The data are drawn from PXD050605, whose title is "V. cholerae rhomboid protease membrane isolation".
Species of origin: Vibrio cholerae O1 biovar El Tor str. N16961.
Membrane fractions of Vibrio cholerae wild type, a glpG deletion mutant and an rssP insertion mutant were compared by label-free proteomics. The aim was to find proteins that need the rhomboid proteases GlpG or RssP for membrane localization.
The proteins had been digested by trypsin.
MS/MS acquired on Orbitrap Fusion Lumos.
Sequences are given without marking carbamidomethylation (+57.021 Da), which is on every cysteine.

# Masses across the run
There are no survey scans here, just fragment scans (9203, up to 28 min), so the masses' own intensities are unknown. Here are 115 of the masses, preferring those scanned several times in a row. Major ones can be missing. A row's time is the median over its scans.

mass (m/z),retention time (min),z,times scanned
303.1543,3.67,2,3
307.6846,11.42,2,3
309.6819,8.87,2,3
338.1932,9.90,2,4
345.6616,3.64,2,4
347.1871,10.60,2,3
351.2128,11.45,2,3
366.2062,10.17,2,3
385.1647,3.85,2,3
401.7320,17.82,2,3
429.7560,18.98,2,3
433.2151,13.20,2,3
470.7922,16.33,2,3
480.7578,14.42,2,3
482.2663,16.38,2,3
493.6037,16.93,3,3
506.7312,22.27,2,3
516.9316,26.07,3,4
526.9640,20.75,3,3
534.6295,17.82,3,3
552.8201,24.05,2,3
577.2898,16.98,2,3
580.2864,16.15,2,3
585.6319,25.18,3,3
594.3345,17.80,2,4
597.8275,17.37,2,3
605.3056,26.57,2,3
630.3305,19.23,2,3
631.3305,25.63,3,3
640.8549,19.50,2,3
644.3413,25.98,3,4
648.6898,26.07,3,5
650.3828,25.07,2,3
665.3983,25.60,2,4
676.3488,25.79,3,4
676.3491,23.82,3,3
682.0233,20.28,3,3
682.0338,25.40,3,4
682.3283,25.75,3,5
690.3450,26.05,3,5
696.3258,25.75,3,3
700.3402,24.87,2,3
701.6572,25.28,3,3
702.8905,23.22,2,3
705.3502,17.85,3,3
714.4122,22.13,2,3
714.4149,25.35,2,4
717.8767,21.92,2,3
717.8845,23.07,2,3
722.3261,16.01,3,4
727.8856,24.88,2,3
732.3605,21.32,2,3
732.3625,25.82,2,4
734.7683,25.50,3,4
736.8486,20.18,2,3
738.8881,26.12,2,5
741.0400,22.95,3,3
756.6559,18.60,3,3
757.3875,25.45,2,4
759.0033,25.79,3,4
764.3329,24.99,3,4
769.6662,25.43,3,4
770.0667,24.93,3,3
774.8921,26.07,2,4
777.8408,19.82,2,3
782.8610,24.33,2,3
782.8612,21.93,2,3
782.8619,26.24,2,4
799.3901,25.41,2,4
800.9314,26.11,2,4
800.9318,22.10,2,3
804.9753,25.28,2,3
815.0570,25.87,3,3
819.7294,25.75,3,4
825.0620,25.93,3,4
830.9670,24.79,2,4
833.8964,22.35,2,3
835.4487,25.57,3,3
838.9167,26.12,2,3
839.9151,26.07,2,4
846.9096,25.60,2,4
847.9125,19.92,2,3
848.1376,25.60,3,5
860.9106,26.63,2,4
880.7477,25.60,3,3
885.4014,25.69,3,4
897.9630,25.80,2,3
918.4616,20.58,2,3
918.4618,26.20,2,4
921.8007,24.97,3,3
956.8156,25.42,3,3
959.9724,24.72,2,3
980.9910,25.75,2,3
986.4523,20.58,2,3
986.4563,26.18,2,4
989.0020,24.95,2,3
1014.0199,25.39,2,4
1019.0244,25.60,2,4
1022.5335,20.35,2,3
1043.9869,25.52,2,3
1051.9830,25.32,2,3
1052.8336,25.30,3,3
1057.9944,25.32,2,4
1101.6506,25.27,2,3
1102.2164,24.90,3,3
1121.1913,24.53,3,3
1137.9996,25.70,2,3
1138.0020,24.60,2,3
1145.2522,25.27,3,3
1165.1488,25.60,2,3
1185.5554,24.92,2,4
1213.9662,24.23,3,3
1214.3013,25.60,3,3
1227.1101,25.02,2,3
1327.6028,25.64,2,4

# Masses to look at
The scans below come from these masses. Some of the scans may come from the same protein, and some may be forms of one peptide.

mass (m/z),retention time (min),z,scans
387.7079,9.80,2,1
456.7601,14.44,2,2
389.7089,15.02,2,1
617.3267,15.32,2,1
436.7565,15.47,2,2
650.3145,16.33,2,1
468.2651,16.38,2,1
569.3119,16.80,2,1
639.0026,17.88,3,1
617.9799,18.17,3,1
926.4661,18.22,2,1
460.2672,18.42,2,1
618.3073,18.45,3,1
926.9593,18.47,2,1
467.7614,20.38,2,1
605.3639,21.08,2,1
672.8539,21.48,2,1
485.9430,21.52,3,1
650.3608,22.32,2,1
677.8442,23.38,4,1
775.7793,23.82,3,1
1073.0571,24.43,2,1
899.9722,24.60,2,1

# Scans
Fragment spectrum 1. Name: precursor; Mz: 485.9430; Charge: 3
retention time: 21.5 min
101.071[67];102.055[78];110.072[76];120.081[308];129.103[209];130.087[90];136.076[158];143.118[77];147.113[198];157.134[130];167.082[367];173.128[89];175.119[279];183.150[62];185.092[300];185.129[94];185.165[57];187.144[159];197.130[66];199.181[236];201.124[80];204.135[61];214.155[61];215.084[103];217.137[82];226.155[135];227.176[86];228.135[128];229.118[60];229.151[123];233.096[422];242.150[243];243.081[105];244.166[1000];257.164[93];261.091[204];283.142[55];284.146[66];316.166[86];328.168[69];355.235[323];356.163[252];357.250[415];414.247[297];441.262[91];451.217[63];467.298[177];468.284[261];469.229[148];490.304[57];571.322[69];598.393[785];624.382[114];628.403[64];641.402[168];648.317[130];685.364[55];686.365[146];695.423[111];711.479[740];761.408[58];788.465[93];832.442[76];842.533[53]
Match: RGSLPIALSDLEGK
ID confidence: 90%
Labelled peaks: b4 at 414.247, y1-H2O at 129.103, y1 at 147.113, y6 at 648.317, b6 at 624.382, b7 at 695.423, y1-NH3 at 130.087, imm. E at 102.055, y8 at 832.442, y2 at 204.135, y7 at 761.408

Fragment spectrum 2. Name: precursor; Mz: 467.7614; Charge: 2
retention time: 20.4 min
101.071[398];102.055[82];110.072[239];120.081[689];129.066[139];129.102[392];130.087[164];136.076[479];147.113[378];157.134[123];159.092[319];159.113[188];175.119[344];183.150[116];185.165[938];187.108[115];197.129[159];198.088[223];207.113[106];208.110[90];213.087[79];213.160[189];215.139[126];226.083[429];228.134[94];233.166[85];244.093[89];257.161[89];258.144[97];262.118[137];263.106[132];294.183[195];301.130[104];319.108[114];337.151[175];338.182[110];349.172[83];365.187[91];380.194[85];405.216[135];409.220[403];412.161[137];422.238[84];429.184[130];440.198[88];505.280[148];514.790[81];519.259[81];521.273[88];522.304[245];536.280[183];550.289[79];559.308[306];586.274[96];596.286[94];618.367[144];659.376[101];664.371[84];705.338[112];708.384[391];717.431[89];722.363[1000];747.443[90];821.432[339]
Match: IVWNQFK
ID confidence: 99%
Labelled peaks: y5 at 722.363, a2 at 185.165, imm. F at 120.081, imm. Q at 101.071, y1-H2O at 129.102, y1 at 147.113, y6 at 821.432, imm. W at 159.092, y2 at 294.183, b2 at 213.160, y4 at 536.280, y1-NH3 at 130.087, y3-NH3 at 405.216, y5-NH3 at 705.338, y3 at 422.238, y4-NH3 at 519.259

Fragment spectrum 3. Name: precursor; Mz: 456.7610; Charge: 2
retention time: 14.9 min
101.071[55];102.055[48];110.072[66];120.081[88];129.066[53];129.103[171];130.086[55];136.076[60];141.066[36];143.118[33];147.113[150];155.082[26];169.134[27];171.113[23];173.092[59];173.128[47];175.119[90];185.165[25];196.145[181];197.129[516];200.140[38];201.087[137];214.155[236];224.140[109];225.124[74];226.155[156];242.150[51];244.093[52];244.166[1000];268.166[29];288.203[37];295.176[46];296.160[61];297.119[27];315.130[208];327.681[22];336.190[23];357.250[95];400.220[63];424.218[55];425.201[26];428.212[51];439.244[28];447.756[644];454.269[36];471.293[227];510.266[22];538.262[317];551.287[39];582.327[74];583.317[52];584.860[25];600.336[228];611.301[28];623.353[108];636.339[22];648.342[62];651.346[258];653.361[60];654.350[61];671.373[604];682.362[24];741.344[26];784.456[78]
Match: QLAENLPK
ID confidence: 99%
Labelled peaks: y2 at 244.166, precursor-H2O 2+ at 447.756, y6 at 671.373, b5-H2O at 538.262, b6-H2O at 651.346, a2 at 214.155, y5 at 600.336, y4 at 471.293, int. AEN at 315.130, y1-H2O at 129.103, y2-H2O at 226.155, y1 at 147.113, int. AE at 201.087, b2-H2O at 224.140, y3 at 357.250, y7 at 784.456, y5-H2O at 582.327, b2-NH3 at 225.124, b3-NH3 at 296.160, y6-NH3 at 654.350, y6-H2O at 653.361, int. AE-CO at 173.092, b4-H2O at 424.218, a1 at 101.071, y1-NH3 at 130.086, int. EN at 244.093, int. LAEN at 428.212, b2 at 242.150, imm. E at 102.055, b3-H2O at 295.176, y4-NH3 at 454.269, int. AEN-H2O at 297.119, b4-NH3 at 425.201, y6 2+ at 336.190, y6-NH3 2+ at 327.681

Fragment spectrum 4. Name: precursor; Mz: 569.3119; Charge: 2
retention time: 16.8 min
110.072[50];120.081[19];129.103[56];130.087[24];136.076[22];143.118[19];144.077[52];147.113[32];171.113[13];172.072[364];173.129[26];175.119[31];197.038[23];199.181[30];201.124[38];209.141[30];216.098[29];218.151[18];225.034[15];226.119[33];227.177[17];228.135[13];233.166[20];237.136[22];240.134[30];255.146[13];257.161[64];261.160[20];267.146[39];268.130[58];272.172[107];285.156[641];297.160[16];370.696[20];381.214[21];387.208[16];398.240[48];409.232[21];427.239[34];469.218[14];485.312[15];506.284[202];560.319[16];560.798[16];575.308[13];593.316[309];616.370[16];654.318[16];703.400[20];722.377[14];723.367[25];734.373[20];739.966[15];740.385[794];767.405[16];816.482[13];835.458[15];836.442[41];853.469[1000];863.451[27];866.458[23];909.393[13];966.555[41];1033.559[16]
Match: NGIIFSPHPR
ID confidence: 99%
Labelled peaks: y7 at 853.469, y6 at 740.385, b3 at 285.156, b2 at 172.072, y5 at 593.316, y4 at 506.284, y2 at 272.172, a3 at 257.161, b3-NH3 at 268.130, a2 at 144.077, imm. H at 110.072, b4 at 398.240, y7-NH3 at 836.442, y8 at 966.555, b3-H2O at 267.146, y7 2+ at 427.239, y1 at 175.119, int. II-CO at 199.181, b8 at 866.458, y3 at 409.232, b4-NH3 at 381.214, int. IF-CO at 233.166, int. IF at 261.160, y6 2+ at 370.696, int. GI-CO at 143.118, imm. F at 120.081, int. II at 227.177, y5 2+ at 297.160, precursor-NH3 2+ at 560.798, y7-H2O at 835.458, y6-H2O at 722.377, int. FSPH at 469.218, y5-H2O at 575.308, y2-NH3 at 255.146, int. GI at 171.113

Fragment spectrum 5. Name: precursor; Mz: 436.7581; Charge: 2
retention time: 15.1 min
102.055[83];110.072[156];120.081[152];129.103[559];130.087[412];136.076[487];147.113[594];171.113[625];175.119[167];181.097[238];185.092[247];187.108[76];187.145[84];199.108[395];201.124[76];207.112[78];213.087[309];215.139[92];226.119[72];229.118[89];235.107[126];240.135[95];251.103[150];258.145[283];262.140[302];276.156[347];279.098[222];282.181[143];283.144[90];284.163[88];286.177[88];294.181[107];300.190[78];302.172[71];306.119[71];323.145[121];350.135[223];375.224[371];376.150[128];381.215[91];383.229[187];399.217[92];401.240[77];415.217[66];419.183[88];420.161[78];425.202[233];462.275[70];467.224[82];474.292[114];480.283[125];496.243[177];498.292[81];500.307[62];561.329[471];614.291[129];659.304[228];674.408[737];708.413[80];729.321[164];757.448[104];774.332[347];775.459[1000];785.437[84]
Match: PTLSVVEK
ID confidence: 99%
Labelled peaks: y7 at 775.459, y6 at 674.408, a2 at 171.113, y1 at 147.113, y1-H2O at 129.103, y5 at 561.329, y1-NH3 at 130.087, b2 at 199.108, y3 at 375.224, y2 at 276.156, y2-H2O at 258.145, b2-H2O at 181.097, int. LSV-H2O at 282.181, b5-H2O at 480.283, y4 at 474.292, b3-H2O at 294.181, y7-H2O at 757.448, int. TL at 215.139, b4-H2O at 381.215, int. VE at 229.118, int. SVV at 286.177, int. TLS-H2O at 284.163, int. TL-CO at 187.145, imm. E at 102.055, b5 at 498.292, int. LSV at 300.190, int. TLSV at 401.240, int. LS at 201.124, int. SV at 187.108, int. TLS at 302.172, int. SVVE at 415.217

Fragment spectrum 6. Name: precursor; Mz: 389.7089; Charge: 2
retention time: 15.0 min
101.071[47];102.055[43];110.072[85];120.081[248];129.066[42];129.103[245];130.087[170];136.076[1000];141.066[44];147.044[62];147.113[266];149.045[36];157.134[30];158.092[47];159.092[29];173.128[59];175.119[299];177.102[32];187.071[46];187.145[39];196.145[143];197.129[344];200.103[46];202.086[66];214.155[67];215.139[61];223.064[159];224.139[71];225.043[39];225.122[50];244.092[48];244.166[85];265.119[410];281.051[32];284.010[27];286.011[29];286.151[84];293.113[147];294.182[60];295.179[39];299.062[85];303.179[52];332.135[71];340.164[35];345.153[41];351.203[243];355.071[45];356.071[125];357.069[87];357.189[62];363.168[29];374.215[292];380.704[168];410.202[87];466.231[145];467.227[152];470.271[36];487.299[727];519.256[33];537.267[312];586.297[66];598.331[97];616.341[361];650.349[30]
Match: QLADGFK
ID confidence: 99%
Labelled peaks: y5 at 537.267, y1 at 147.113, imm. F at 120.081, y1-H2O at 129.103, y3 at 351.203, y1-NH3 at 130.087, precursor-H2O 2+ at 380.704, b5-H2O at 467.227, y4 at 466.231, b4-H2O at 410.202, b2-H2O at 224.139, a2 at 214.155, y2 at 294.182, b2-NH3 at 225.122, int. ADG at 244.092, a1 at 101.071, b3-H2O at 295.179, y5-H2O at 519.256, y6 at 650.349

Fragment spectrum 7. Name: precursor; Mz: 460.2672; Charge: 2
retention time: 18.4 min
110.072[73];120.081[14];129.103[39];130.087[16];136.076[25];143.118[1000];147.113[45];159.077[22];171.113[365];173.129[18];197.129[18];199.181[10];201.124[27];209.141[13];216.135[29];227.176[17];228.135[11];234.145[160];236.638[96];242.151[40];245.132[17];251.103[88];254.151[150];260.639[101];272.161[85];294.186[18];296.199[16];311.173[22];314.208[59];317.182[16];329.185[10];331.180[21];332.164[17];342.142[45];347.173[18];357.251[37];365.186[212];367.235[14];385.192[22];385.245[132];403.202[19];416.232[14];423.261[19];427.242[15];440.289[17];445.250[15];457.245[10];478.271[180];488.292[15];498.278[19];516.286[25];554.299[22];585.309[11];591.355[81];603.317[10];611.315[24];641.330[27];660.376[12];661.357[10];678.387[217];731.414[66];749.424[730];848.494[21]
Match: AVASILMSK
ID confidence: 99%
Labelled peaks: a2 at 143.118, y7 at 749.424, b2 at 171.113, y6 at 678.387, y3 at 365.186, y4 at 478.271, y2 at 234.145, int. ASI-H2O at 254.151, int. ASIL at 385.245, int. ASI at 272.161, y5 at 591.355, y7-H2O at 731.414, int. SIL at 314.208, y1 at 147.113, b3 at 242.151, y1-H2O at 129.103, y2-H2O at 216.135, int. SI at 201.124, b4-H2O at 311.173, int. AS at 159.077, y8 at 848.494, y6-NH3 2+ at 331.180, y3-H2O at 347.173, int. SI-CO at 173.129, int. IL at 227.176, int. LMS at 332.164, int. LM at 245.132, y1-NH3 at 130.087, int. SIL-H2O at 296.199, int. SILM at 445.250, y8-NH3 2+ at 416.232, y6-H2O at 660.376, int. IL-CO at 199.181, b4 at 329.185, y6-NH3 at 661.357

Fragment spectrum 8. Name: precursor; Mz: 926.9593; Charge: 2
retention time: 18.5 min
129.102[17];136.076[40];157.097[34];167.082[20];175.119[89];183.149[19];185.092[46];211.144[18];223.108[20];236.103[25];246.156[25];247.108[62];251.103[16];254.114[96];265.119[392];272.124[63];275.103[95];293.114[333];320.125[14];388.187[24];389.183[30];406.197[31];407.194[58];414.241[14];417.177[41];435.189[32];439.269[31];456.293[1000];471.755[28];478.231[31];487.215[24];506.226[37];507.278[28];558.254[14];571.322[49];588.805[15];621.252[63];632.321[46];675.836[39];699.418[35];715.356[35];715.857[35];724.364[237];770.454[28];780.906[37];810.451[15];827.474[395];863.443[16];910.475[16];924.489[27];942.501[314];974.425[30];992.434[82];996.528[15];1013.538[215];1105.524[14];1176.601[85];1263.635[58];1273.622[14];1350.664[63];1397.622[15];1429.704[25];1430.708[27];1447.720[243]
Match: EYLPSSYAN(deam)GAKDPIAR
ID confidence: 99%
Labelled peaks: y4 at 456.293, y8 at 827.474, a2 at 265.119, b2 at 293.114, y9 at 942.501, y14 at 1447.720, y14 2+ at 724.364, y10 at 1013.538, int. PSS-H2O at 254.114, b2-H2O at 275.103, y1 at 175.119, y11 at 1176.601, y13 at 1350.664, int. PSSYAN(deam) at 621.252, int. PSS at 272.124, y12 at 1263.635, y5 at 571.322, y12 2+ at 632.321, int. PS at 185.092, imm. Y at 136.076, y13 2+ at 675.836, int. PSSYA at 506.226, y15 2+ at 780.906, y14-NH3 2+ at 715.857, y6 at 699.418, y14-H2O 2+ at 715.356, int. PS-CO at 157.097, int. PSSY at 435.189, y4-NH3 at 439.269, b3 at 406.197, y10 2+ at 507.278, y7 at 770.454, y9 2+ at 471.755, y14-H2O isotope at 1430.708, y9-H2O at 924.489, y14-H2O at 1429.704, y2 at 246.156, b3-H2O at 388.187, int. PS-H2O at 167.082, int. SY-CO at 223.108, int. LP-CO at 183.149, int. LP at 211.144, int. SY at 251.103, b13 at 1397.622, y11 2+ at 588.805, y8-NH3 at 810.451, y8 2+ at 414.241

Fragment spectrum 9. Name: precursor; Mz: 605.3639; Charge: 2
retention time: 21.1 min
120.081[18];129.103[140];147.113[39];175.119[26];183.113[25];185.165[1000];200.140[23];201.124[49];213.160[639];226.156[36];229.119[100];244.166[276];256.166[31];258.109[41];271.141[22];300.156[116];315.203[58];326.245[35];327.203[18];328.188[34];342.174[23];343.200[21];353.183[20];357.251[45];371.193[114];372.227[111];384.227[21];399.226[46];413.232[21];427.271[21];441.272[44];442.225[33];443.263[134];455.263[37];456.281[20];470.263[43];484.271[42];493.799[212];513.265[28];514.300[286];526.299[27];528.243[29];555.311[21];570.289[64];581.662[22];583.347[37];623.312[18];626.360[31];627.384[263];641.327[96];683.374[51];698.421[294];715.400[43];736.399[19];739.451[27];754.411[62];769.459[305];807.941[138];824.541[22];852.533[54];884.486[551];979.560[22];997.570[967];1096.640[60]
Match: LVLDAAIAAGAPK
ID confidence: 99%
Labelled peaks: a2 at 185.165, y11 at 997.570, b2 at 213.160, y10 at 884.486, y9 at 769.459, y8 at 698.421, y6 at 514.300, y2 at 244.166, y7 at 627.384, y1-H2O at 129.103, y5 at 443.263, int. LDA at 300.156, int. LDAA at 371.193, y4 at 372.227, int. LD at 229.119, y12 at 1096.640, y3 at 315.203, int. LD-CO at 201.124, int. VLDA at 399.226, b4 at 441.272, int. DAA at 258.109, y1 at 147.113, b6 at 583.347, y2-H2O at 226.156, b3 at 326.245, int. VLD at 328.188, int. AAI at 256.166, int. AAGA at 271.141, y11-H2O at 979.560, int. AAIA at 327.203

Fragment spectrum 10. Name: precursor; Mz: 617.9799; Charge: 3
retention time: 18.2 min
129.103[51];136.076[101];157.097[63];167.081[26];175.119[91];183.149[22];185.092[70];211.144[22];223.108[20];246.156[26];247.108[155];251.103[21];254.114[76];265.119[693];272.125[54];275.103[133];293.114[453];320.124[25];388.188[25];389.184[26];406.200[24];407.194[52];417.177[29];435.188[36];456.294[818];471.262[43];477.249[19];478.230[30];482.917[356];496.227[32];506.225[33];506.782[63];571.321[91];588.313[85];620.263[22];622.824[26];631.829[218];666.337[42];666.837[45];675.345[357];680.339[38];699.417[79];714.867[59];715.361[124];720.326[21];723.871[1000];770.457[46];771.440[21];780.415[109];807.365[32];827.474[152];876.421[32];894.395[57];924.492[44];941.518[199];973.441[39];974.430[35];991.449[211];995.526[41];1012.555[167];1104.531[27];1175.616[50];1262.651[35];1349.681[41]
Relative to scan 8, the neutral mass is about 0.99 Da lighter. Shared peaks include that scan's b3, y1, y2, y4, y5, y6, y7 and y8. Moved by the same mass, divided by the ion's charge: scan 8's y9 to 941.518, y9 2+ to 471.262, y10 to 1012.555, y10 2+ to 506.782, y11 to 1175.616.
Match: EYLPSSYANGAKDPIAR
ID confidence: 99%
Labelled peaks: y14 2+ at 723.871, y4 at 456.294, a2 at 265.119, b2 at 293.114, y13 2+ at 675.345, y14 3+ at 482.917, y12 2+ at 631.829, y9 at 941.518, y10 at 1012.555, y8 at 827.474, b2-H2O at 275.103, y14-NH3 2+ at 715.361, y15 2+ at 780.415, imm. Y at 136.076, y5 at 571.321, y1 at 175.119, y11 2+ at 588.313, y6 at 699.417, int. PSS-H2O at 254.114, int. PS at 185.092, y10 2+ at 506.782, int. PS-CO at 157.097, y14-H2O 2+ at 714.867, int. PSS at 272.125, y11 at 1175.616, y7 at 770.457, y13-NH3 2+ at 666.837, y9-NH3 at 924.492, y9 2+ at 471.262, y13-H2O 2+ at 666.337, y10-NH3 at 995.526, y13 at 1349.681, int. PSSY at 435.188, y12 at 1262.651, int. PSSYA at 506.225, int. PS-H2O at 167.081, y12-H2O 2+ at 622.824, y2 at 246.156, b3-H2O at 388.188, b3 at 406.200, int. LP-CO at 183.149, int. LP at 211.144, int. SY at 251.103, int. SY-CO at 223.108

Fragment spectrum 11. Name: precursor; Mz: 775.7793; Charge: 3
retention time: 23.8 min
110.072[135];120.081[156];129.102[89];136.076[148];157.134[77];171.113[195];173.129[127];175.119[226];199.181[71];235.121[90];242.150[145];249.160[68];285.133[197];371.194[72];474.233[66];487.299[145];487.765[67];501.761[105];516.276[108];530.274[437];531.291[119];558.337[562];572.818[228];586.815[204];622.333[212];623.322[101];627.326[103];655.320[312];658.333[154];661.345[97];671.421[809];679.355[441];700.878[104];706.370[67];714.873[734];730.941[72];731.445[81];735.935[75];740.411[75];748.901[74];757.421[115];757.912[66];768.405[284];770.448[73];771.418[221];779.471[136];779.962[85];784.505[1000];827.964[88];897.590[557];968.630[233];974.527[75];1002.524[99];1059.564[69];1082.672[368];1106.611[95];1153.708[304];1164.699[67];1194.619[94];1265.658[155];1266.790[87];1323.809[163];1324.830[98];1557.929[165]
Match: IGAEFHLPHGLANALLIANVVR
ID confidence: 99%
Labelled peaks: y7 at 784.505, y6 at 671.421, b14 2+ at 714.873, y5 at 558.337, y8 at 897.590, b13 2+ at 679.355, b10 2+ at 530.274, y10 at 1082.672, b6 at 655.320, y11 at 1153.708, b7 at 768.405, y9 at 968.630, y1 at 175.119, b15 2+ at 771.418, b12 2+ at 622.333, b11 2+ at 586.815, int. FH at 285.133, b2 at 171.113, y15 at 1557.929, y13 at 1323.809, imm. F at 120.081, b3 at 242.150, y4 at 487.299, y15 2+ at 779.471, imm. H at 110.072, b9 2+ at 501.761, a6 at 627.326, b9 at 1002.524, int. PH at 235.121, b16 2+ at 827.964, y12 at 1266.790, y14 2+ isotope at 731.445, a7 at 740.411, a9 at 974.527, b4 at 371.194, y14 2+ at 730.941

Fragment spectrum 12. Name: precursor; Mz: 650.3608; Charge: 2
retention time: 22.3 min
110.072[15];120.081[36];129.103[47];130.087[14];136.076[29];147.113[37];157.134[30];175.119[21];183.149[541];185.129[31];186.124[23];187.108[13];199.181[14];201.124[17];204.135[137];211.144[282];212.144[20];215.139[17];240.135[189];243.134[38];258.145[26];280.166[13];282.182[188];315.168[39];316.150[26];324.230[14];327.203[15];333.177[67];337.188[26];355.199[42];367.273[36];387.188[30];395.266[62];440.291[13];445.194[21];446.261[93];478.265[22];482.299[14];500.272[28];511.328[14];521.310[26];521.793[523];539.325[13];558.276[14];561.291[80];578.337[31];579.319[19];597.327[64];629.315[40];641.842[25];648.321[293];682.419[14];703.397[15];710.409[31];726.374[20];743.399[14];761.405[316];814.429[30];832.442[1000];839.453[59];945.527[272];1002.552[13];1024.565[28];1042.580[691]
Against scan 1, this peptide measures about 156.10 Da lighter. Recurring here: that scan's y1, y2, y6, y7 and y8. Shifted by that mass: that scan's b4 to 258.145 (b3 here), b7 to 539.325 (b6 here).
Match: GSLPIALSDLEGK
ID confidence: 99%
Labelled peaks: y8 at 832.442, y10 at 1042.580, int. LP-CO at 183.149, y10 2+ at 521.793, y7 at 761.405, y6 at 648.321, int. LP at 211.144, y9 at 945.527, b3-H2O at 240.135, int. PIA at 282.182, y2 at 204.135, y4 at 446.261, y5 at 561.291, y3 at 333.177, int. PIALSD at 597.327, int. LPIA at 395.266, y1-H2O at 129.103, b4 at 355.199, y3-H2O at 315.168, int. LE at 243.134, y1 at 147.113, int. IA at 185.129, y11 2+ at 578.337, y8-H2O at 814.429, int. ALSD at 387.188, int. IA-CO at 157.134, y10-H2O at 1024.565, b3 at 258.145, b4-H2O at 337.188, y3-NH3 at 316.150, b6-H2O at 521.310, y2-H2O at 186.124, int. SDLE at 445.194, int. SL at 201.124, int. LE-CO at 215.139, a4 at 327.203, int. PIALS at 482.299, y1-NH3 at 130.087, y7-H2O at 743.399, a6 at 511.328, int. LPI at 324.230, y2-NH3 at 187.108, b6 at 539.325

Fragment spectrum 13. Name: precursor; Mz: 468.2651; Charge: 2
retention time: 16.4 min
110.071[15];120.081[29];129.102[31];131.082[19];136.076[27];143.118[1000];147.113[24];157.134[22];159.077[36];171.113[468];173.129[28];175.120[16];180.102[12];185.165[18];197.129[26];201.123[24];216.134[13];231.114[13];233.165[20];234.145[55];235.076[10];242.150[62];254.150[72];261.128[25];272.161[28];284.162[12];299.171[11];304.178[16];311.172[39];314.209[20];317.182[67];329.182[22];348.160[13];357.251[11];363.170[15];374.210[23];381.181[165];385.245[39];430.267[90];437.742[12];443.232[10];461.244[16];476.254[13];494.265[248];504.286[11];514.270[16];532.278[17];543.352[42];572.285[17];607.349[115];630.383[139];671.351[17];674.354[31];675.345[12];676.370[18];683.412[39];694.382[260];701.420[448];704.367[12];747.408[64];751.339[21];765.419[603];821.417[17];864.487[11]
Relative to scan 7, this peptide measures about 16.00 Da heavier. Shared peaks include scan 7's b2, b3, b4, y1 and y2. Shifted by that mass: scan 7's y3 to 381.181, y4 to 494.265, y5 to 607.349, y6 to 694.382, y7 to 765.419.
Match: AVASILM(ox)SK
ID confidence: 99%
Labelled peaks: a2 at 143.118, y7 at 765.419, b2 at 171.113, y7-CH4SO at 701.420, y6 at 694.382, y4 at 494.265, y3 at 381.181, y6-CH4SO at 630.383, y5 at 607.349, y4-CH4SO at 430.267, int. ASI-H2O at 254.150, y3-CH4SO at 317.182, y7-H2O at 747.408, b3 at 242.150, y2 at 234.145, y5-CH4SO at 543.352, int. ASIL at 385.245, b4-H2O at 311.172, int. AS at 159.077, y1-H2O at 129.102, int. ASI at 272.161, int. SI-CO at 173.129, int. LM(ox) at 261.128, int. SI at 201.123, y1 at 147.113, y7-H2O 2+ at 374.210, b4 at 329.182, int. SIL at 314.209, int. AS-CO at 131.082, y6-H2O at 676.370, y5 2+ at 304.178, int. SILM(ox) at 461.244, y3-H2O at 363.170, y2-H2O at 216.134, int. LM(ox)S at 348.160, y4-H2O at 476.254, y8 at 864.487, int. M(ox)S at 235.076

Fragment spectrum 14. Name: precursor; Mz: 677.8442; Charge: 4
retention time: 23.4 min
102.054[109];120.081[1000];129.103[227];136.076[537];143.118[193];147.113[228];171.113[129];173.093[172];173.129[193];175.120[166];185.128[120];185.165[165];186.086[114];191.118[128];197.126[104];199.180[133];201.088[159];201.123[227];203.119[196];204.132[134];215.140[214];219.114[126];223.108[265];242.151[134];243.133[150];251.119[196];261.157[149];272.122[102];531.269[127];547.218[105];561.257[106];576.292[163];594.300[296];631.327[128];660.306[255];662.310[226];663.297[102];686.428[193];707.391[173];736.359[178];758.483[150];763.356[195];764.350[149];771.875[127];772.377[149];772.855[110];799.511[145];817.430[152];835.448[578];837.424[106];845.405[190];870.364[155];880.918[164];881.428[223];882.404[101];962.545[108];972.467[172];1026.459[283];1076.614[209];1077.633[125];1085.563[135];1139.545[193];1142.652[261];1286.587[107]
Match: VHNAATIAGIAFANAFLGVCHSMAHK
ID confidence: 90%
Labelled peaks: imm. F at 120.081, b9 at 835.448, b6 at 594.300, y9 at 1026.459, y1 at 147.113, y1-H2O at 129.103, y14-NH3 2+ at 763.356, y10 at 1139.545, y15 2+ at 845.405, y13 2+ at 736.359, b7 at 707.391, y16 2+ at 880.918, b6-H2O at 576.292, y7 at 870.364, b9-H2O at 817.430, y14 2+ isotope at 772.377, int. IAG at 242.151, y14 2+ at 771.875

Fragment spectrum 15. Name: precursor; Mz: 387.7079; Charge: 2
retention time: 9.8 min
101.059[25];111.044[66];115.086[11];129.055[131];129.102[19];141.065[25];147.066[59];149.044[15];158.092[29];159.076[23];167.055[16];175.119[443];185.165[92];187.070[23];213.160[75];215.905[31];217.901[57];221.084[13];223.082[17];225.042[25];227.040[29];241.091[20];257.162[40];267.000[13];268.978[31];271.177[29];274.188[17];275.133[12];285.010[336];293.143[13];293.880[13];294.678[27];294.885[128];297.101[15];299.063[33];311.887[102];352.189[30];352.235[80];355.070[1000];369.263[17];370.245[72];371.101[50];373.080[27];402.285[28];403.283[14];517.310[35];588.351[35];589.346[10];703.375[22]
Match: ADADKVR
ID confidence: 99%
Labelled peaks: y1 at 175.119, y2-NH3 at 257.162, y4 at 517.310, y5 at 588.351, y6 2+ at 352.189, y1-NH3 at 158.092, y3 at 402.285, y5 2+ at 294.678, a2 at 159.076, b2 at 187.070, y6 at 703.375, y2 at 274.188

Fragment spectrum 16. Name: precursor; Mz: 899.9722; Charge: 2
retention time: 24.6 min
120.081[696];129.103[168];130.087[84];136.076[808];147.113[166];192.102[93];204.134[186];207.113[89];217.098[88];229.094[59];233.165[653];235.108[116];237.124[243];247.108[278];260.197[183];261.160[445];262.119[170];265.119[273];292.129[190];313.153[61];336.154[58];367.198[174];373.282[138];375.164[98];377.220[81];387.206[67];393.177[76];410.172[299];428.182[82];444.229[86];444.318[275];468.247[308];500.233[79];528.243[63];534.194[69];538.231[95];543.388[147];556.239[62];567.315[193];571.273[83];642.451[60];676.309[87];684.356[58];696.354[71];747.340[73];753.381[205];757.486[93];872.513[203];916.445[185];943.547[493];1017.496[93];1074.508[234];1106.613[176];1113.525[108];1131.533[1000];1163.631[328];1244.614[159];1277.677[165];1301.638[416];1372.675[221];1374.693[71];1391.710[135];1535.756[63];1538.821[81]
Match: FLFNNGYADDVVALLK
ID confidence: 99%
Labelled peaks: imm. Y at 136.076, imm. F at 120.081, a2 at 233.165, y9 at 943.547, b2 at 261.160, y11 at 1163.631, y4 at 444.318, y8 at 872.513, int. GYA at 292.129, y2 at 260.197, y10 at 1106.613, int. FN at 262.119, y1-H2O at 129.103, y1 at 147.113, y12 at 1277.677, y5 at 543.388, y3 at 373.282, y13 at 1391.710, int. YA at 235.108, y7 at 757.486, int. YA-CO at 207.113, b6-NH3 at 676.309, y1-NH3 at 130.087, y13-NH3 at 1374.693, y13 2+ at 696.354, y6 at 642.451, int. NN at 229.094
Probable co-eluting peptide: YTYAGIGGTYGEVTYGK/2 at m/z 900.43, with y2 at 204.134, b2 at 265.119, y3 at 367.198, b3 at 428.182, y4 at 468.247, b5 at 556.239, y5 at 567.315, y7 at 753.381, y8 at 916.445, y9 at 1017.496, y10 at 1074.508, y11 at 1131.533, y12 at 1244.614, y13 at 1301.638, y14 at 1372.675

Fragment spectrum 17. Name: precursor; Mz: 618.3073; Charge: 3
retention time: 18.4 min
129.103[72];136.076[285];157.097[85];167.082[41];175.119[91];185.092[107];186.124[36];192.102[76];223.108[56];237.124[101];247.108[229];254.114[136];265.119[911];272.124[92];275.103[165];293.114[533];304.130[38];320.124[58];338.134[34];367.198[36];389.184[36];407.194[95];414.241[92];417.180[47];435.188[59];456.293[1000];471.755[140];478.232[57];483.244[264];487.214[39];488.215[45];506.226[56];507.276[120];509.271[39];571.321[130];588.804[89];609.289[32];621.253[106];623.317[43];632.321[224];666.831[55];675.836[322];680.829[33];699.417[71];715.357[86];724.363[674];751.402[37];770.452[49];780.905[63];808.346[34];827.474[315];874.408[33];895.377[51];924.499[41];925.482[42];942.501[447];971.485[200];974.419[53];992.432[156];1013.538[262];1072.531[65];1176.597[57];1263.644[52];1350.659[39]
The same neutral mass as scan 8, at another charge and at about the same time. Shared peaks include that scan's y11, y11 2+, y12, y12 2+, y13, y13 2+, y14 2+ and y15 2+.
Match: EYLPSSYAN(deam)GAKDPIAR
ID confidence: 99%
Labelled peaks: y4 at 456.293, a2 at 265.119, y14 2+ at 724.363, b2 at 293.114, y9 at 942.501, y13 2+ at 675.836, y8 at 827.474, imm. Y at 136.076, y14 3+ at 483.244, y10 at 1013.538, y12 2+ at 632.321, b2-H2O at 275.103, y9 2+ at 471.755, int. PSS-H2O at 254.114, y5 at 571.321, y10 2+ at 507.276, int. PS at 185.092, int. PSSYAN(deam) at 621.253, y8 2+ at 414.241, int. PSS at 272.124, y1 at 175.119, y11 2+ at 588.804, y14-H2O 2+ at 715.357, int. PS-CO at 157.097, y6 at 699.417, y15 2+ at 780.905, int. PSSY at 435.188, int. SSY-H2O at 320.124, y11 at 1176.597, int. PSSYA at 506.226, y13-H2O 2+ at 666.831, y12 at 1263.644, y7 at 770.452, y12-H2O 2+ at 623.317, y9-NH3 at 925.482, int. PS-H2O at 167.082, y9-H2O at 924.499, y13 at 1350.659, int. SSY at 338.134

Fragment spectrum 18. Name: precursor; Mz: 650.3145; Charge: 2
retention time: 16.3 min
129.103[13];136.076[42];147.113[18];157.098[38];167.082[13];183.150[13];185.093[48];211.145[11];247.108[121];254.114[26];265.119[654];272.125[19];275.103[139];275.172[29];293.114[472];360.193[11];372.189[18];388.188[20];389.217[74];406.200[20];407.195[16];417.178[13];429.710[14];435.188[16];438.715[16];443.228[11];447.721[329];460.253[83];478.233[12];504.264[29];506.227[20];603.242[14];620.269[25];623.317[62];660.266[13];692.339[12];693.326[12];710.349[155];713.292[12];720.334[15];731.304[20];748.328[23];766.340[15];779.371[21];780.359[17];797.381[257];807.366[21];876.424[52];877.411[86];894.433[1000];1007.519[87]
Compared with scan 10, the neutral mass is about 552.30 Da lighter. Recurring here: that scan's b2 and b3. Shifted by that mass: scan 10's y6 to 147.113 (y1 here), y8 to 275.172 (y3 here), y9 to 389.217 (y4 here), y10 to 460.253 (y5 here), y11 to 623.317 (y6 here).
Match: EYLPSSYANGAK
ID confidence: 99%
Labelled peaks: y9 at 894.433, a2 at 265.119, b2 at 293.114, y9 2+ at 447.721, y8 at 797.381, y7 at 710.349, b2-H2O at 275.103, y10 at 1007.519, y9-NH3 at 877.411, y5 at 460.253, y4 at 389.217, y6 at 623.317, y9-H2O at 876.424, int. PS at 185.093, imm. Y at 136.076, int. PS-CO at 157.098, y10 2+ at 504.264, y3 at 275.172, int. PSS-H2O at 254.114, int. PSSYAN at 620.269, y8-H2O at 779.371, int. PSSYA at 506.227, b3 at 406.200, b3-H2O at 388.188, int. PSS at 272.125, y1 at 147.113, y4-NH3 at 372.189, y8-NH3 at 780.359, y9-H2O 2+ at 438.715, int. PSSY at 435.188, y1-H2O at 129.103, int. LP-CO at 183.150, int. PS-H2O at 167.082, y7-NH3 at 693.326, y7-H2O at 692.339, y5-NH3 at 443.228, int. LP at 211.145

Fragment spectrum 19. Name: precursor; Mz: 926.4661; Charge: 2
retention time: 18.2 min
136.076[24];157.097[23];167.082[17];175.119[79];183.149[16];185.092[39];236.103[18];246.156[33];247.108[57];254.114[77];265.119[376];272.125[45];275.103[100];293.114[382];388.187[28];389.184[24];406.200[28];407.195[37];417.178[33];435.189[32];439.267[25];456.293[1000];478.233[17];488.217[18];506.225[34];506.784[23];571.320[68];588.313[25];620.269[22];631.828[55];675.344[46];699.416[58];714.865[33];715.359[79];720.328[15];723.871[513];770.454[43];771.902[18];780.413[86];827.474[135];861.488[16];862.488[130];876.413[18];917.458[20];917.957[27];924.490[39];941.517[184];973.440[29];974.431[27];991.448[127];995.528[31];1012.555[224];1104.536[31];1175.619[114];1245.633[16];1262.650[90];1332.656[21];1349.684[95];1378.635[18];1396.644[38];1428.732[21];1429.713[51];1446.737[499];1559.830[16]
Same neutral mass as scan 10, at another charge and at about the same time. Shared peaks include that scan's y11, y11 2+, y12, y12 2+, y13, y13 2+, y14 2+ and y15 2+.
Match: EYLPSSYANGAKDPIAR
ID confidence: 99%
Labelled peaks: y4 at 456.293, y14 2+ at 723.871, y14 at 1446.737, b2 at 293.114, a2 at 265.119, y10 at 1012.555, y9 at 941.517, y8 at 827.474, y11 at 1175.619, b2-H2O at 275.103, y13 at 1349.684, y12 at 1262.650, y15 2+ at 780.413, y14-NH3 2+ at 715.359, y1 at 175.119, int. PSS-H2O at 254.114, y5 at 571.320, y6 at 699.416, y12 2+ at 631.828, y14-NH3 at 1429.713, y13 2+ at 675.344, int. PSS at 272.125, y7 at 770.454, y9-NH3 at 924.490, int. PS at 185.092, b13 at 1396.644, int. PSSYA at 506.225, y14-H2O 2+ at 714.865, y2 at 246.156, int. PSSY at 435.189, y10-NH3 at 995.528, b3-H2O at 388.187, b3 at 406.200, precursor-NH3 2+ at 917.957, y11 2+ at 588.313, y4-NH3 at 439.267, imm. Y at 136.076, int. PS-CO at 157.097, y10 2+ at 506.784, int. PSSYAN at 620.269, y13-NH3 at 1332.656, y14-H2O at 1428.732, precursor-H2O 2+ at 917.458, b13-H2O at 1378.635, y15-NH3 2+ at 771.902, int. PS-H2O at 167.082, y12-NH3 at 1245.633, y15 at 1559.830

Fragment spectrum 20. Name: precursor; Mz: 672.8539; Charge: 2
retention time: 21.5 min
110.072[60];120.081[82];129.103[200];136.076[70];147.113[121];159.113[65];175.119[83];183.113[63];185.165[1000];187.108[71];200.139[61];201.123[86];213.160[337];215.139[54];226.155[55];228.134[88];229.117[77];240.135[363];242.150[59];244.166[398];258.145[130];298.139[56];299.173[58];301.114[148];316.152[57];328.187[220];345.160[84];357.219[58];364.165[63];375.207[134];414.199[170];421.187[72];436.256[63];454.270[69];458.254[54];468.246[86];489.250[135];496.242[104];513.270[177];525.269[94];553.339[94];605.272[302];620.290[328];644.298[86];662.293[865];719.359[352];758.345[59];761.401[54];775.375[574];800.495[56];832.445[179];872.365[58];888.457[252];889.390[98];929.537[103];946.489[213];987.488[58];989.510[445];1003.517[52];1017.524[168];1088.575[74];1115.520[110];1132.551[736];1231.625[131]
Match: IVDANLVMNMPK
ID confidence: 99%
Labelled peaks: a2 at 185.165, y10 at 1132.551, y2 at 244.166, y6 at 719.359, b2 at 213.160, y5 at 620.290, b3 at 328.187, y8 at 946.489, y1-H2O at 129.103, y7 at 832.445, b5 at 513.270, int. DANL at 414.199, y9 at 1017.524, int. DAN at 301.114, y4 at 489.250, y3 at 375.207, y11 at 1231.625, y1 at 147.113, y10-NH3 at 1115.520, b5-NH3 at 496.242, int. NL at 228.134, int. VMN at 345.160, int. NL-CO at 200.139, int. ANL at 299.173, y2-H2O at 226.155

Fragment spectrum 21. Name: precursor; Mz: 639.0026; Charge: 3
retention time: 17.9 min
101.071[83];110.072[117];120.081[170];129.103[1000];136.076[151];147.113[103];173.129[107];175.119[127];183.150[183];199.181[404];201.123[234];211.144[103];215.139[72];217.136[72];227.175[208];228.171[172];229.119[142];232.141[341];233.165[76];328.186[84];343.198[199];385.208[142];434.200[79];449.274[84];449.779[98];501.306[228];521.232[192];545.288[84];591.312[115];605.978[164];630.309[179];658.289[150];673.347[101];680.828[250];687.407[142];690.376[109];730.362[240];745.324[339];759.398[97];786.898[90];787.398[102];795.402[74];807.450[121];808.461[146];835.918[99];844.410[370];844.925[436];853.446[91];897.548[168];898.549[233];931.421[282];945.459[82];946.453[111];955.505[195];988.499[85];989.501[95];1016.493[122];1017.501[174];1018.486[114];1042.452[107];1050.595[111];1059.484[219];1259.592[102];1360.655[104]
Match: VKDIVTSLQSVSHSSDGR
ID confidence: 99%
Labelled peaks: y16 2+ at 844.410, y2 at 232.141, y7 at 745.324, y9 at 931.421, y13 2+ at 680.828, y14 2+ at 730.362, y10 at 1059.484, b3 at 343.198, y5 at 521.232, y12 2+ at 630.309, b2 at 228.171, y17 3+ at 605.978, y6 at 658.289, y1 at 175.119, imm. H at 110.072, y10-NH3 at 1042.452, y13 at 1360.655, b2-NH3 at 211.144, y12 at 1259.592, y15 2+ isotope at 787.398, y15 2+ at 786.898, int. DIV at 328.186, imm. Q at 101.071, y4 at 434.200
Probable co-eluting peptide: RGMTVQNTGAPISVPVGTK/3 at m/z 638.35, with y1 at 147.113, y5 at 501.306, b5 at 545.288, b6 at 673.347, y7 at 687.407, y9 at 897.548, b9 at 945.459, b10 at 1016.493

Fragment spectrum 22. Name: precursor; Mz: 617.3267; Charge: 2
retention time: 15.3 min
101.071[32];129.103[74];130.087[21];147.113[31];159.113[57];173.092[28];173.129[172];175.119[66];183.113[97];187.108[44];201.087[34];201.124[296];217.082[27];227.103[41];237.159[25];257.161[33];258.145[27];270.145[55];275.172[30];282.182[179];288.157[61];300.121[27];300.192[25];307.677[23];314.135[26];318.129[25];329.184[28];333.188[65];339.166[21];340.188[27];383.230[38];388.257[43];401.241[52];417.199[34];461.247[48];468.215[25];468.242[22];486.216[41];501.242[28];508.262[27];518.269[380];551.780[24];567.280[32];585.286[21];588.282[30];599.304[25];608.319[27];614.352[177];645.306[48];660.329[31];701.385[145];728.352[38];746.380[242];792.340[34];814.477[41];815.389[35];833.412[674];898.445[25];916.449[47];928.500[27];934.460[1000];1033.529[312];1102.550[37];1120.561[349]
Match: ISVTSEVGQGTR
ID confidence: 99%
Labelled peaks: y9 at 934.460, y8 at 833.412, y5 at 518.269, y11 at 1120.561, y10 at 1033.529, b2 at 201.124, y7 at 746.380, b3-H2O at 282.182, a2 at 173.129, b2-H2O at 183.113, y1 at 175.119, y3 at 333.188, int. SVT at 288.157, int. SV-CO at 159.113, int. SVT-H2O at 270.145, b4 at 401.241, y4 at 461.247, y9-H2O at 916.449, int. SV at 187.108, b4-H2O at 383.230, y11-H2O at 1102.550, int. VTSE at 417.199, imm. Q at 101.071, y5-NH3 at 501.242, precursor-H2O 2+ at 608.319, int. TSE-H2O at 300.121, int. SE at 217.082, y10-H2O 2+ at 508.262, int. TSE at 318.129, b6-H2O at 599.304, b3 at 300.192, y11-H2O 2+ at 551.780

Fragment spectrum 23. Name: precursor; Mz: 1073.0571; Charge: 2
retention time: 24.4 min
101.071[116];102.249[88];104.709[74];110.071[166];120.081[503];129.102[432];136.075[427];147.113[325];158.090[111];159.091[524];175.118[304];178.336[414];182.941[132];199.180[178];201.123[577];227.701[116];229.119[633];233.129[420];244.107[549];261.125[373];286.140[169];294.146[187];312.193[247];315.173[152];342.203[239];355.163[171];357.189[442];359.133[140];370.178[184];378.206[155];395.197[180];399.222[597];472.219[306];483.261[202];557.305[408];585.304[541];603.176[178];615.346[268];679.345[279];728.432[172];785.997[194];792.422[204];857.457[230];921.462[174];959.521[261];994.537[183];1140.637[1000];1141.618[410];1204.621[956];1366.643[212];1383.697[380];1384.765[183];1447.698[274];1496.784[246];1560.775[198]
Match: DIIGWIDQPSVELSNALM(ox)K
ID confidence: 90%
Labelled peaks: y11 at 1204.621, b2 at 229.119, b4 at 399.222, a2 at 201.123, b5 at 585.304, imm. W at 159.091, int. IGW at 357.189, y1-H2O at 129.102, a5 at 557.305, y1 at 147.113, int. GWID at 472.219, y6 at 679.345, y13 at 1447.698, y6-CH4SO at 615.346, y14-CH4SO at 1496.784, b3 at 342.203, y7 at 792.422, y14 at 1560.775, y2 at 294.146, y8 at 921.462, y7-CH4SO at 728.432, imm. Q at 101.071

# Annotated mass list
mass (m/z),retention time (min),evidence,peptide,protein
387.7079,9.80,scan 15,ADADKVR,Aldehyde-alcohol dehydrogenase (Q9KQG5)
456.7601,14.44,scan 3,QLAENLPK,histidine kinase (Q9KLM4)
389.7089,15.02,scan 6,QLADGFK,hemL
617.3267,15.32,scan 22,ISVTSEVGQGTR,histidine kinase (Q9KLM4)
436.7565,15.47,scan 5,PTLSVVEK,Aldehyde-alcohol dehydrogenase (Q9KQG5)
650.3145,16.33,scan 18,EYLPSSYANGAK,Aldehyde-alcohol dehydrogenase (Q9KQG5)
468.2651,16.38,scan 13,AVASILM(ox)SK,Aldehyde-alcohol dehydrogenase (Q9KQG5)
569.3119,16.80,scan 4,NGIIFSPHPR,Aldehyde-alcohol dehydrogenase (Q9KQG5)
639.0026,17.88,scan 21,VKDIVTSLQSVSHSSDGR,histidine kinase (Q9KLM4)
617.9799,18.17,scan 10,EYLPSSYANGAKDPIAR,Aldehyde-alcohol dehydrogenase (Q9KQG5)
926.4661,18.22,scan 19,EYLPSSYANGAKDPIAR,Aldehyde-alcohol dehydrogenase (Q9KQG5)
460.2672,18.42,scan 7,AVASILMSK,Aldehyde-alcohol dehydrogenase (Q9KQG5)
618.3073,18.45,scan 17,EYLPSSYAN(deam)GAKDPIAR,Aldehyde-alcohol dehydrogenase (Q9KQG5)
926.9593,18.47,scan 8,EYLPSSYAN(deam)GAKDPIAR,Aldehyde-alcohol dehydrogenase (Q9KQG5)
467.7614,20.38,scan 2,IVWNQFK,histidine kinase (Q9KLM4)
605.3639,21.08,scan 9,LVLDAAIAAGAPK,Aldehyde-alcohol dehydrogenase (Q9KQG5)
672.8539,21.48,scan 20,IVDANLVMNMPK,Aldehyde-alcohol dehydrogenase (Q9KQG5)
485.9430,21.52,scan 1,RGSLPIALSDLEGK,Aldehyde-alcohol dehydrogenase (Q9KQG5)
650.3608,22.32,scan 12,GSLPIALSDLEGK,Aldehyde-alcohol dehydrogenase (Q9KQG5)
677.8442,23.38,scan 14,VHNAATIAGIAFANAFLGVCHSMAHK,Aldehyde-alcohol dehydrogenase (Q9KQG5)
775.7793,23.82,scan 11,IGAEFHLPHGLANALLIANVVR,Aldehyde-alcohol dehydrogenase (Q9KQG5)
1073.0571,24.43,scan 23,DIIGWIDQPSVELSNALM(ox)K,Aldehyde-alcohol dehydrogenase (Q9KQG5)
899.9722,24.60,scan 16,FLFNNGYADDVVALLK,Aldehyde-alcohol dehydrogenase (Q9KQG5)

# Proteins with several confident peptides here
- Scans 1, 4, 5, 7, 8, 9, 10, 11, 12, 13, 14, 15, 16, 17, 18, 19, 20 and 23: 14 peptides of Aldehyde-alcohol dehydrogenase (VC_2033, Q9KQG5). These scans cover residues 132-141, 152-183, 230-238, 277-283, 465-478, 488-503, 519-526, 632-643, 683-699 and 702-749 of its 894 residues.
- Scans 2, 3, 21 and 22: 4 peptides of histidine kinase (VC_A0719, Q9KLM4). These scans cover residues 147-164, 180-186, 194-201 and 296-307 of its 315 residues.